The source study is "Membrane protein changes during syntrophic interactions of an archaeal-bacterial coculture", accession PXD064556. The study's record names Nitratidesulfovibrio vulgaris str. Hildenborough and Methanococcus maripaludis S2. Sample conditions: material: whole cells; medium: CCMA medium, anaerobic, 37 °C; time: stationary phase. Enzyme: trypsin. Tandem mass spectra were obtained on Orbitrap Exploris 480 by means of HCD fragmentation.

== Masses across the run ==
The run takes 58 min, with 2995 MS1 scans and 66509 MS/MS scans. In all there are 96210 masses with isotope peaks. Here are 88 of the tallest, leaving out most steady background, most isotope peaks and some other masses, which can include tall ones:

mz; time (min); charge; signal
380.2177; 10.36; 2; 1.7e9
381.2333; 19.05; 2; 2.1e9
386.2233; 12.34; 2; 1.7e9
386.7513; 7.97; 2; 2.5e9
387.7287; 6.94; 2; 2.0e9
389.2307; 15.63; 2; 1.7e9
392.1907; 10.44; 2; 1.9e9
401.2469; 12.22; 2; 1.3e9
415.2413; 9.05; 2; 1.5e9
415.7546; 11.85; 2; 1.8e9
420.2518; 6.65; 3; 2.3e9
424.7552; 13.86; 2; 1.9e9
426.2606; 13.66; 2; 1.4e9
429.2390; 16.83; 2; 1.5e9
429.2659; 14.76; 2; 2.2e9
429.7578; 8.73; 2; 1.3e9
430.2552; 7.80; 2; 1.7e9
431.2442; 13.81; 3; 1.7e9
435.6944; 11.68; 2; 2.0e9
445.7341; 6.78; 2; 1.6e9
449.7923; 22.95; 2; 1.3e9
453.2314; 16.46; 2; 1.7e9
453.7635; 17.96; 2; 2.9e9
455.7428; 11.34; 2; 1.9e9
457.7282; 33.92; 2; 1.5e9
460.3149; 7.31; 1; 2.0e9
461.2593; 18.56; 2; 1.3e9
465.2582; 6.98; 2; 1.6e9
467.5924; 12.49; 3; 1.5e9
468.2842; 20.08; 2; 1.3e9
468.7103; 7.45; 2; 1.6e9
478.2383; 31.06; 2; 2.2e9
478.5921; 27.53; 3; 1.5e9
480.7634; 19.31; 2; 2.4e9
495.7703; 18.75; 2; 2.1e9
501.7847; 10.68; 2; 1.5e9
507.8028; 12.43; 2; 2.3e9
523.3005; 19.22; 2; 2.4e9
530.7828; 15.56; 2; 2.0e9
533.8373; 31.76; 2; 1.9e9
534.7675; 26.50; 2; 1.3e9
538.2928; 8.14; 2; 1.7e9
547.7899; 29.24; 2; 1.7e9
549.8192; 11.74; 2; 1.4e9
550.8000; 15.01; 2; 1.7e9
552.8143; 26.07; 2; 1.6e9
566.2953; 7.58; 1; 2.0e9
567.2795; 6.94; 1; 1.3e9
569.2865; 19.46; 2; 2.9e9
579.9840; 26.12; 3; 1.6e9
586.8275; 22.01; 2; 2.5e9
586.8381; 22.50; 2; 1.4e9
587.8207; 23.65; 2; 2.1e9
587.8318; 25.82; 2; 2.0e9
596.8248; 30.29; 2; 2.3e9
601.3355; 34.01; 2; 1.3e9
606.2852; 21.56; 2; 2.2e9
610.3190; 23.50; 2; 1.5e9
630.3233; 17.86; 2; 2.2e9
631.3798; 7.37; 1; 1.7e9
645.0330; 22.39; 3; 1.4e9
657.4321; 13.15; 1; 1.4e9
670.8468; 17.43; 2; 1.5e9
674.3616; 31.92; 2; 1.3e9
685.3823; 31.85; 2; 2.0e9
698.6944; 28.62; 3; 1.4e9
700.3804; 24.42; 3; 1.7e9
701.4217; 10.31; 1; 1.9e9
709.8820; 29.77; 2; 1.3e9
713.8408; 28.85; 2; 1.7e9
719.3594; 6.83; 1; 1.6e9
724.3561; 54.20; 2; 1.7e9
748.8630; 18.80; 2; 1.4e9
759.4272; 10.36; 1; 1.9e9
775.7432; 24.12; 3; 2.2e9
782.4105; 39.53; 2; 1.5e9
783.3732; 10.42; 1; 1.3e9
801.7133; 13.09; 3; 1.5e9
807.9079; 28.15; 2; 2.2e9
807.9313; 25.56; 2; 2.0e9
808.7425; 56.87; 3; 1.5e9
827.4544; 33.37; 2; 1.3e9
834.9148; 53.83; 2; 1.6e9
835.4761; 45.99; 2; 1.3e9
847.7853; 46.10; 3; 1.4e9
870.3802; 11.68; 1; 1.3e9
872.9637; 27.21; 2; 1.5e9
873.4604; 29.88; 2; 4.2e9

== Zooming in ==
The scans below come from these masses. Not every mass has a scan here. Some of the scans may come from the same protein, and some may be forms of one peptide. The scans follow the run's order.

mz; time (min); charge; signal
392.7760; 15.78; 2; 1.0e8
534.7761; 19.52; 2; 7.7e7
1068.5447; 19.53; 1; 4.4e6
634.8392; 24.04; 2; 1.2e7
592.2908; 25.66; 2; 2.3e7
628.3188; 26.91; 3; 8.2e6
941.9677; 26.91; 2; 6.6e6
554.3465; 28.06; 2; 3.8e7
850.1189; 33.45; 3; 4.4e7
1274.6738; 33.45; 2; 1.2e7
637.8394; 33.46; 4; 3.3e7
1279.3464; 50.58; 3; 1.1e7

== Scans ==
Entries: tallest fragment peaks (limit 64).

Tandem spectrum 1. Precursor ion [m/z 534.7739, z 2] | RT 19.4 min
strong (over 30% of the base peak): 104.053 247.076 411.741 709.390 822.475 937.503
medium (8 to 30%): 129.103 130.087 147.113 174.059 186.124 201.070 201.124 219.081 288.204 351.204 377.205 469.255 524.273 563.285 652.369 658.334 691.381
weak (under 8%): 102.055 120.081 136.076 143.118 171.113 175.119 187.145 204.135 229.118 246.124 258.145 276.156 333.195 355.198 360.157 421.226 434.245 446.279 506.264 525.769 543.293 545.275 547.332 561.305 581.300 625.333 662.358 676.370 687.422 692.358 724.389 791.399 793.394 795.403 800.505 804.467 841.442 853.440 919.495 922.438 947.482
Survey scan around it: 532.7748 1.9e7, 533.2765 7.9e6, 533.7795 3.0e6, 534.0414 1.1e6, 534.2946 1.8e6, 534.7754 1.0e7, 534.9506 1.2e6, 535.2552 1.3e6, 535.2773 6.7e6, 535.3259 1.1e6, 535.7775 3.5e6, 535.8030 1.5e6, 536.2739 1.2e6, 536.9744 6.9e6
What it could be:
  MDIGKFTEK [firm, 99%]
Protein: Chaperone protein ClpB (clpB, Q72AW6, Nitratidesulfovibrio vulgaris)
Labelled peaks:
147.11  y_1
276.16  y_2
377.21  y_3
524.27  y_4
652.37  y_5
709.39  y_6
355.20  y_6^2+
822.48  y_7
411.74  y_7^2+
937.50  y_8
469.26  y_8^2+
247.08  b_2
360.16  b_3
545.28  b_5
793.39  b_7
922.44  b_8
129.10  y_1-H2O
130.09  y_1-NH3
258.15  y_2-H2O
506.26  y_4-H2O
691.38  y_6-H2O
692.36  y_6-NH3
804.47  y_7-H2O
919.50  y_8-H2O
219.08  a_2
525.77  precursor-H2O^2+
143.12  IG-CO internal
171.11  IG internal
186.12  GK internal
201.12  DI-CO internal
229.12  DI internal
333.20  GKF internal
434.25  GKFT internal
446.28  IGKF internal
102.06  imm E
104.05  imm M
120.08  imm F

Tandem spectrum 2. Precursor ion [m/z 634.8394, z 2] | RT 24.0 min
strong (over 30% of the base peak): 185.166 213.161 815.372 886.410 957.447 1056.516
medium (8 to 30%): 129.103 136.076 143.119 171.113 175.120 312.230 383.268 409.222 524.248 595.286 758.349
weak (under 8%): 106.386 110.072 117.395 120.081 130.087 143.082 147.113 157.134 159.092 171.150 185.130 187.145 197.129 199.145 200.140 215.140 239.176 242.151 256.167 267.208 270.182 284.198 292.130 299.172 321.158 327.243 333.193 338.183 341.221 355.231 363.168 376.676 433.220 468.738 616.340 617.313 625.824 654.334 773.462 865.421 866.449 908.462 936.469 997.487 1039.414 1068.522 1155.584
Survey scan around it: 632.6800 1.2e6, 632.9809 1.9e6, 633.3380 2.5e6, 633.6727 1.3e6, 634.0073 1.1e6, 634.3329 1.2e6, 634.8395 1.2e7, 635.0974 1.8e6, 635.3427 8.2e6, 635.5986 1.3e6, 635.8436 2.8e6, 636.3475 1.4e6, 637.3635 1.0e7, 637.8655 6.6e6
What it could be:
  IVVAAGYADAYR [firm, 99%]
Protein: (5-formylfuran-3-yl)methyl phosphate synthase (mfnB, Q6LZC1, Methanococcus maripaludis)
Labelled peaks:
175.12  y_1
338.18  y_2
409.22  y_3
524.25  y_4
595.29  y_5
758.35  y_6
815.37  y_7
886.41  y_8
957.45  y_9
1056.52  y_10
1155.58  y_11
213.16  b_2
312.23  b_3
383.27  b_4
321.16  y_2-NH3
185.17  a_2
143.08  AA internal
143.12  VA-CO internal
171.11  VA internal
171.15  VV-CO internal
199.15  VV internal
242.15  VAA internal
270.18  VVA internal
292.13  AGY internal
299.17  VAAG internal
341.22  VVAA internal
363.17  AAGY internal
136.08  imm Y

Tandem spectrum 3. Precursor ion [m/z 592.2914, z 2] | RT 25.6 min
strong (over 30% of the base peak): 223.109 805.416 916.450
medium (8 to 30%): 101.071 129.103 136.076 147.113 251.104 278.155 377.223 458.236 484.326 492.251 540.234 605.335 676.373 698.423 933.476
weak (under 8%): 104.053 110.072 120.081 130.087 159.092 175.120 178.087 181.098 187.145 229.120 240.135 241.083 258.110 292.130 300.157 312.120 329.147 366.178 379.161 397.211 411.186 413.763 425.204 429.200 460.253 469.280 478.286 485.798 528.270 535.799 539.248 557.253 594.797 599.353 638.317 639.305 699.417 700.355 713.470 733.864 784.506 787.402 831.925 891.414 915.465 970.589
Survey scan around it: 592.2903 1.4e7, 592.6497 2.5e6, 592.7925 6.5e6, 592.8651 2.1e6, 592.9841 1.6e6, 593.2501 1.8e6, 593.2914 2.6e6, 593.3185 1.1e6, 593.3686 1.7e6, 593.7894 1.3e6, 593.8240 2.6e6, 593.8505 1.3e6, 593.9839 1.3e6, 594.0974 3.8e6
What it could be:
  SYQEALDVMK [firm, 99%]
Protein: (5-formylfuran-3-yl)methyl phosphate synthase (mfnB, Q6LZC1, Methanococcus maripaludis)
Labelled peaks:
147.11  y_1
278.16  y_2
377.22  y_3
492.25  y_4
605.34  y_5
676.37  y_6
805.42  y_7
933.48  y_8
251.10  b_2
379.16  b_3
129.10  y_1-H2O
130.09  y_1-NH3
787.40  y_7-H2O
915.47  y_8-H2O
916.45  y_8-NH3
458.24  y_8-H2O^2+
223.11  a_2
229.12  LD internal
258.11  QE internal
292.13  YQ internal
300.16  ALD internal
329.15  QEA internal
429.20  EALD internal
101.07  imm Q
104.05  imm M
136.08  imm Y

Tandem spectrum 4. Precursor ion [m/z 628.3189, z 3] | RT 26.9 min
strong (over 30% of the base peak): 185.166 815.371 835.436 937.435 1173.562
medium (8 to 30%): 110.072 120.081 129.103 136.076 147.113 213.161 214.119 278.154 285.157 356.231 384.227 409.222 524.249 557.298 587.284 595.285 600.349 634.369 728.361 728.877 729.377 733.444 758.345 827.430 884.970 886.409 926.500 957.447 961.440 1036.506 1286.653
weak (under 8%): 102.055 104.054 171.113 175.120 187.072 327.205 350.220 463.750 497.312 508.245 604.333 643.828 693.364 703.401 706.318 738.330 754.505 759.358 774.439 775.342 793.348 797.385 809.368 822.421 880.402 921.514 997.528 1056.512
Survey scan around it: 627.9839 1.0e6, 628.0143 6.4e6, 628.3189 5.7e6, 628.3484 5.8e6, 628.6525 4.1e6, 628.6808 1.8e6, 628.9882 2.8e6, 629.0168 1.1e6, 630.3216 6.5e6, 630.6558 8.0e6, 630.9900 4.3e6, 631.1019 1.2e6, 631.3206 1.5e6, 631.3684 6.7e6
Against scan 2, this peptide measures about 614.27 Da heavier. Recurring here: that scan's y_3, y_4, y_5, y_6, y_7, y_8, y_9 and y_10. Shifted by that mass: that scan's b_2 to 827.43 (b_8 here), b_3 to 926.50 (b_9 here), b_4 to 997.53 (b_10 here).
What it could be:
  DAGENKIVVAAGYADAYR [firm, 99%]
Protein: (5-formylfuran-3-yl)methyl phosphate synthase (mfnB, Q6LZC1, Methanococcus maripaludis)
Labelled peaks:
175.12  y_1
409.22  y_3
524.25  y_4
595.29  y_5
758.35  y_6
815.37  y_7
886.41  y_8
957.45  y_9
1056.51  y_10
187.07  b_2
728.36  b_7
827.43  b_8
926.50  b_9
463.75  b_9^2+
997.53  b_10
356.23  NKI internal
102.06  imm E
136.08  imm Y
Likely also present: LVGGVAVIHVGAATETEMK (3+), giving y_1 147.11, b_2 213.16, y_2 278.15, b_4 327.21, b_6 497.31, y_4 508.25, y_9 937.44, y_10 1036.51, y_11 1173.56, y_12 1286.65

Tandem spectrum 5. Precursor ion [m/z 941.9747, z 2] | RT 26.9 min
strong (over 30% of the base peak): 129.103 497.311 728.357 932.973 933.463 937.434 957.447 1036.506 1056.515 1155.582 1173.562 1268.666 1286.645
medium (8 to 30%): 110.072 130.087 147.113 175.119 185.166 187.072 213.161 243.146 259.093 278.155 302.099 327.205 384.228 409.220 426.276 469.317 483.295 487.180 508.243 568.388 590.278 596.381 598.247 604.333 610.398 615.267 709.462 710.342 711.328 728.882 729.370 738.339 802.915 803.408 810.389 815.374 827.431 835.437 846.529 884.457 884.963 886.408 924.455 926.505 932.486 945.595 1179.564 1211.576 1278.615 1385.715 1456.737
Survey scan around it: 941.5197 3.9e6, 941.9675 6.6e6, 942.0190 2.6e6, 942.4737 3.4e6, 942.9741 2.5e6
The same neutral mass as scan 4, at another charge and at about the same time. Recurring here: that scan's b_8, b_9, y_1, y_3, y_7, y_8, y_9 and y_10.
What it could be:
  DAGENKIVVAAGYADAYR [firm, 99%]
Protein: (5-formylfuran-3-yl)methyl phosphate synthase (mfnB, Q6LZC1, Methanococcus maripaludis)
Labelled peaks:
175.12  y_1
409.22  y_3
815.37  y_7
886.41  y_8
957.45  y_9
1056.52  y_10
1155.58  y_11
1268.67  y_12
884.46  y_17^2+
187.07  b_2
487.18  b_5
728.36  b_7
827.43  b_8
926.51  b_9
598.25  b_6-NH3
710.34  b_7-H2O
711.33  b_7-NH3
932.97  precursor-H2O^2+
933.46  precursor-NH3^2+
243.15  NK internal
884.96  y_17^2+ 13C
Likely also present: LVGGVAVIHVGAATETEMK (2+), giving y_1 147.11, b_2 213.16, y_2 278.16, b_4 327.21, b_6 497.31, y_4 508.24, b_7 596.38, b_8 709.46, y_6 738.34, y_9 937.43, b_10 945.60, y_10 1036.51, y_11 1173.56, y_12 1286.65, y_13 1385.72

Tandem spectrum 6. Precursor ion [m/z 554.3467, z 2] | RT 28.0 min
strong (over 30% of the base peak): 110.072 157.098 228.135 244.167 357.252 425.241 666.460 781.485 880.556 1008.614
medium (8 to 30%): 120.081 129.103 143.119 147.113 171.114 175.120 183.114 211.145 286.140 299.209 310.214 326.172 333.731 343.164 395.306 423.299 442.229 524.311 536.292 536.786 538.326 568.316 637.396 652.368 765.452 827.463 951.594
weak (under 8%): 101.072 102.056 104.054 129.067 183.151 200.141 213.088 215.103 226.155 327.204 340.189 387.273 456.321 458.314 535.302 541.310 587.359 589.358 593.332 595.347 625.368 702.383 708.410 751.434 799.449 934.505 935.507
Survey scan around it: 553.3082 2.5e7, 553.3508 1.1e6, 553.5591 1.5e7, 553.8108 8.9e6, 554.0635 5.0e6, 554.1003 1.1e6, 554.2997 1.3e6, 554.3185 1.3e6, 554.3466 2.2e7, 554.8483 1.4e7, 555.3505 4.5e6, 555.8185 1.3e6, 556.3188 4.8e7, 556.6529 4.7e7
What it could be:
  VGAVDPLVIPK [firm, 99%]
Protein: (5-formylfuran-3-yl)methyl phosphate synthase (mfnB, Q6LZC1, Methanococcus maripaludis)
Labelled peaks:
147.11  y_1
244.17  y_2
357.25  y_3
456.32  y_4
666.46  y_6
333.73  y_6^2+
781.49  y_7
880.56  y_8
951.59  y_9
1008.61  y_10
157.10  b_2
228.14  b_3
327.20  b_4
442.23  b_5
652.37  b_7
751.43  b_8
226.16  y_2-H2O
129.10  a_2
200.14  a_3
299.21  a_4
101.07  GA-CO internal
129.07  GA internal
143.12  AV-CO internal
171.11  AV internal
183.15  PL-CO internal
211.15  PL internal
213.09  DP internal
215.10  VD internal
286.14  AVD internal
310.21  PLV internal
326.17  DPL internal
343.16  GAVD internal
423.30  PLVI internal
425.24  VDPL internal

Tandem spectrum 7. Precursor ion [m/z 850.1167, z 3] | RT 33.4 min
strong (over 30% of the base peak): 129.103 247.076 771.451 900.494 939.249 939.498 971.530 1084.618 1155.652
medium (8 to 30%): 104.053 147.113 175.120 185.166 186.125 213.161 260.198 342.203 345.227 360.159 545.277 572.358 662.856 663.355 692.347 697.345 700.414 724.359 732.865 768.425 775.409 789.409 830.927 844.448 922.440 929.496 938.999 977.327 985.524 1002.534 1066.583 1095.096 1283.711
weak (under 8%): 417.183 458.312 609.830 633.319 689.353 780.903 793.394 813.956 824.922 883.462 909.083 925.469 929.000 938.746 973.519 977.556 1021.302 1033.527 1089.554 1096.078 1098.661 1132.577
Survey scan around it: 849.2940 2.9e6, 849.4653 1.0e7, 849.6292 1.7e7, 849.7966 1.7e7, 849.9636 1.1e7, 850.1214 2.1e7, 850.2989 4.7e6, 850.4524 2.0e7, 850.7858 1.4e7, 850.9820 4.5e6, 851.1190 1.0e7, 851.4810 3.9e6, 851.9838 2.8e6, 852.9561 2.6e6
Compared with scan 1, the neutral mass is about 1479.80 Da heavier. The peaks in common include that scan's b_2, b_3, b_5, b_7 and b_8. Shifted by that mass, divided by the ion's charge: that scan's y_6^2+ to 1095.10 (y_20^2+ here).
What it could be:
  MDIGKFTEKSQQALAEAQNIAVR [firm, 99%]
Protein: Chaperone protein ClpB (clpB, Q72AW6, Nitratidesulfovibrio vulgaris)
Labelled peaks:
175.12  y_1
345.23  y_3
458.31  y_4
572.36  y_5
700.41  y_6
771.45  y_7
900.49  y_8
971.53  y_9
1084.62  y_10
1155.65  y_11
1283.71  y_12
813.96  y_15^2+
929.00  y_17^2+
1002.53  y_18^2+
1066.58  y_19^2+
1095.10  y_20^2+
247.08  b_2
360.16  b_3
417.18  b_4
545.28  b_5
692.35  b_6
793.39  b_7
922.44  b_8
633.32  b_11^2+
697.35  b_12^2+
732.87  b_13^2+
789.41  b_14^2+
824.92  b_15^2+
883.46  y_8-NH3
724.36  b_13-NH3^2+
844.45  precursor-NH3^3+
186.13  GK internal
104.05  imm M
929.50  y_17^2+ 13C

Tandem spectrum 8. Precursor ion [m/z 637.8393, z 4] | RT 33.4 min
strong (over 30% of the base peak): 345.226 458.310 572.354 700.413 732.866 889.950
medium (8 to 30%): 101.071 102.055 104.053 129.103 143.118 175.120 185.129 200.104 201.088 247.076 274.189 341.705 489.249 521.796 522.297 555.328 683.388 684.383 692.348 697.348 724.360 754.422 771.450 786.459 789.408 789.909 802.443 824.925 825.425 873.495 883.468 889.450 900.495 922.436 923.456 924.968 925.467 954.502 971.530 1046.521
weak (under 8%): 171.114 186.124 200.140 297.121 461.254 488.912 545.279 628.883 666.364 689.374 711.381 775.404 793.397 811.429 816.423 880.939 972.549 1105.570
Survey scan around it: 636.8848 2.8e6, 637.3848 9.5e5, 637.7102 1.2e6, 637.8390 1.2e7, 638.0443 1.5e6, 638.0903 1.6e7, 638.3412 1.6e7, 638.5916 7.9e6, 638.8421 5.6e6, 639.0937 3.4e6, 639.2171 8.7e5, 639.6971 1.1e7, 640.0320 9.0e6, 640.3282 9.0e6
The same neutral mass as scan 7, in a different charge state and at about the same time. Shared peaks include that scan's y_1, y_3, y_4, y_5, y_6, y_7, y_8 and y_9.
What it could be:
  MDIGKFTEKSQQALAEAQNIAVR [firm, 99%]
Protein: Chaperone protein ClpB (clpB, Q72AW6, Nitratidesulfovibrio vulgaris)
Labelled peaks:
175.12  y_1
274.19  y_2
345.23  y_3
458.31  y_4
572.35  y_5
700.41  y_6
771.45  y_7
900.50  y_8
971.53  y_9
247.08  b_2
545.28  b_5
692.35  b_6
793.40  b_7
922.44  b_8
697.35  b_12^2+
732.87  b_13^2+
488.91  b_13^3+
789.41  b_14^2+
824.93  b_15^2+
889.45  b_16^2+
924.97  b_17^2+
555.33  y_5-NH3
683.39  y_6-NH3
754.42  y_7-NH3
883.47  y_8-NH3
954.50  y_9-NH3
880.94  b_16-NH3^2+
143.12  IG-CO internal
171.11  IG internal
185.13  AL internal
186.12  GK internal
200.10  QA internal
201.09  AE internal
101.07  imm Q
102.06  imm E
104.05  imm M
489.25  b_13^3+ 13C
789.91  b_14^2+ 13C
825.43  b_15^2+ 13C
889.95  b_16^2+ 13C
925.47  b_17^2+ 13C

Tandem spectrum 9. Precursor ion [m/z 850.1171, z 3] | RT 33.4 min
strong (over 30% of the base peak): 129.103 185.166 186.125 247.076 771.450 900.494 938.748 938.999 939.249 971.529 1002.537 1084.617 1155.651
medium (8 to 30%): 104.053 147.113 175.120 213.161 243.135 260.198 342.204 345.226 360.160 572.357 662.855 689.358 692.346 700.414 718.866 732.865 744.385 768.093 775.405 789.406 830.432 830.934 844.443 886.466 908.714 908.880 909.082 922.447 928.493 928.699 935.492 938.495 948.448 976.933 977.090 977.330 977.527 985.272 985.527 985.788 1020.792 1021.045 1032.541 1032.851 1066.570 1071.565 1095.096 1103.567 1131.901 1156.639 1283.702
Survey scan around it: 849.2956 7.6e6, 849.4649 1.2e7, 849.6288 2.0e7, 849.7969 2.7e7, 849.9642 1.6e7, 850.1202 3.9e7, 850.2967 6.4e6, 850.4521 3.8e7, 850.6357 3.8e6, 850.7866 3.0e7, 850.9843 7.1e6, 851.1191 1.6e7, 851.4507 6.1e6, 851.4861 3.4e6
Same precursor as scan 7 and at about the same time. Shared peaks include that scan's y_7, y_8, y_9, y_10, y_11, y_12, y_18^2+ and y_20^2+.
What it could be:
  MDIGKFTEKSQQALAEAQNIAVR [firm, 99%]
Protein: Chaperone protein ClpB (clpB, Q72AW6, Nitratidesulfovibrio vulgaris)
Labelled peaks:
175.12  y_1
345.23  y_3
572.36  y_5
700.41  y_6
771.45  y_7
900.49  y_8
971.53  y_9
1084.62  y_10
1155.65  y_11
1283.70  y_12
1002.54  y_18^2+
1095.10  y_20^2+
768.09  y_21^3+
247.08  b_2
360.16  b_3
692.35  b_6
922.45  b_8
732.87  b_13^2+
789.41  b_14^2+
844.44  precursor-NH3^3+
186.13  GK internal
104.05  imm M

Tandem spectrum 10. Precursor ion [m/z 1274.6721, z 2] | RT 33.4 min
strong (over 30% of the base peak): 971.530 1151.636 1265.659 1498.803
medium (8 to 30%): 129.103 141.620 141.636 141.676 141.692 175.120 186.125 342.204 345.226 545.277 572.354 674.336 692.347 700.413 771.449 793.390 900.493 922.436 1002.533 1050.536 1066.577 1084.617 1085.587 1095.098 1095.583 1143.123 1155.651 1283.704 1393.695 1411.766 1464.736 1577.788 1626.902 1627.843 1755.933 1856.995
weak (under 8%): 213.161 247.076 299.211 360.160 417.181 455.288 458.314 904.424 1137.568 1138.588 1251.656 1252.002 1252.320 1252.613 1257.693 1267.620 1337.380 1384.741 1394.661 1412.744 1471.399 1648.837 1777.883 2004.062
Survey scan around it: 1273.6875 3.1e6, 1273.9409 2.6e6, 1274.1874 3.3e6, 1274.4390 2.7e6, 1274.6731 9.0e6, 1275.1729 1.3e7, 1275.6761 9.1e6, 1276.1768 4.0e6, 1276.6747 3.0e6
Same neutral mass as scan 9, at another charge and at about the same time. Shared peaks include that scan's y_7, y_8, y_9, y_10, y_11, y_12, y_18^2+ and y_20^2+.
What it could be:
  MDIGKFTEKSQQALAEAQNIAVR [firm, 99%]
Protein: Chaperone protein ClpB (clpB, Q72AW6, Nitratidesulfovibrio vulgaris)
Labelled peaks:
175.12  y_1
345.23  y_3
458.31  y_4
572.35  y_5
700.41  y_6
771.45  y_7
900.49  y_8
971.53  y_9
1084.62  y_10
1155.65  y_11
1283.70  y_12
1411.77  y_13
1498.80  y_14
1626.90  y_15
1755.93  y_16
1857.00  y_17
2004.06  y_18
1002.53  y_18^2+
1066.58  y_19^2+
1095.10  y_20^2+
1151.64  y_21^2+
247.08  b_2
360.16  b_3
417.18  b_4
545.28  b_5
692.35  b_6
793.39  b_7
922.44  b_8
1050.54  b_9
1137.57  b_10
1393.70  b_12
1464.74  b_13
1648.84  b_15
1777.88  b_16
1143.12  y_21-NH3^2+
674.34  b_6-H2O
904.42  b_8-H2O
1265.66  precursor-H2O^2+
186.13  GK internal
299.21  IGK internal

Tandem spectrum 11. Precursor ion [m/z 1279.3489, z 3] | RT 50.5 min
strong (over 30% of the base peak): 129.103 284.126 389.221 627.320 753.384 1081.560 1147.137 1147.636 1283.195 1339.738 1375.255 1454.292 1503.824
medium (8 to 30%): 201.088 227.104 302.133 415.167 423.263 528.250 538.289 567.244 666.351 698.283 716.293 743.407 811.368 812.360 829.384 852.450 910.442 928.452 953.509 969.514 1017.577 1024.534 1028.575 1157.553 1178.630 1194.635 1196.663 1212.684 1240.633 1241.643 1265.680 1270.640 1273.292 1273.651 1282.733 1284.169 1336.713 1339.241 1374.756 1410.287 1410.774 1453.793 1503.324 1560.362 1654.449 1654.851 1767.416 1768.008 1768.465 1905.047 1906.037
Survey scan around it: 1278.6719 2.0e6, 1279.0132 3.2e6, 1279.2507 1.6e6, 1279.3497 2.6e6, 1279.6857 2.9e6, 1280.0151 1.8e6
What it could be:
  DATPEGM[Oxidation]LVSAAIGDVPYKPGTVTLAALGATVSGADYIK [good, 90%]
Protein: a variant or close relative of (5-formylfuran-3-yl)methyl phosphate synthase (mfnB, Q6LZC1, Methanococcus maripaludis)
Labelled peaks:
423.26  y_3
538.29  y_4
666.35  y_6
753.38  y_7
852.45  y_8
953.51  y_9
1024.53  y_10
1081.56  y_11
1194.64  y_12
1265.68  y_13
1336.71  y_14
1905.05  y_20
1147.14  y_23^2+
1196.66  y_24^2+
1339.24  y_27^2+
1374.76  y_28^2+
1410.29  y_29^2+
1453.79  y_30^2+
1503.32  y_31^2+
129.10  y_1-H2O
1241.64  b_25-H2O^2+
1273.65  precursor-NH3^3+
284.13  PEG internal
389.22  PYK internal
1147.64  y_23^2+ 13C
1339.74  y_27^2+ 13C
1375.26  y_28^2+ 13C
1503.82  y_31^2+ 13C
1906.04  y_20 13C

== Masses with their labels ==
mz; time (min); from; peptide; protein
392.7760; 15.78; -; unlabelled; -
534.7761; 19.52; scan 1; MDIGKFTEK; clpB
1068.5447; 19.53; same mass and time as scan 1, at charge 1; MDIGKFTEK; clpB
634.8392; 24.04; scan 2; IVVAAGYADAYR; mfnB
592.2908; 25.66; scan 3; SYQEALDVMK; mfnB
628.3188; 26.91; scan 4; DAGENKIVVAAGYADAYR; mfnB
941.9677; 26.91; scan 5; DAGENKIVVAAGYADAYR; mfnB
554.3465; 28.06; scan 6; VGAVDPLVIPK; mfnB
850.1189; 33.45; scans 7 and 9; MDIGKFTEKSQQALAEAQNIAVR; clpB
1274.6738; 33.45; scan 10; MDIGKFTEKSQQALAEAQNIAVR; clpB
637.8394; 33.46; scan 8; MDIGKFTEKSQQALAEAQNIAVR; clpB
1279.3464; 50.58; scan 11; DATPEGM[Oxidation]LVSAAIGDVPYKPGTVTLAALGATVSGADYIK; a variant or close relative of mfnB

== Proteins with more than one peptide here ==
- Scans 1, 7, 8, 9 and 10: 2 peptides of Chaperone protein ClpB (clpB, Q72AW6, Nitratidesulfovibrio vulgaris). These scans cover residues 1-23 of its 865 residues.
- Scans 2, 3, 4, 5, 6 and 11: 5 peptides of (5-formylfuran-3-yl)methyl phosphate synthase (mfnB, Q6LZC1, Methanococcus maripaludis) or of its close relatives.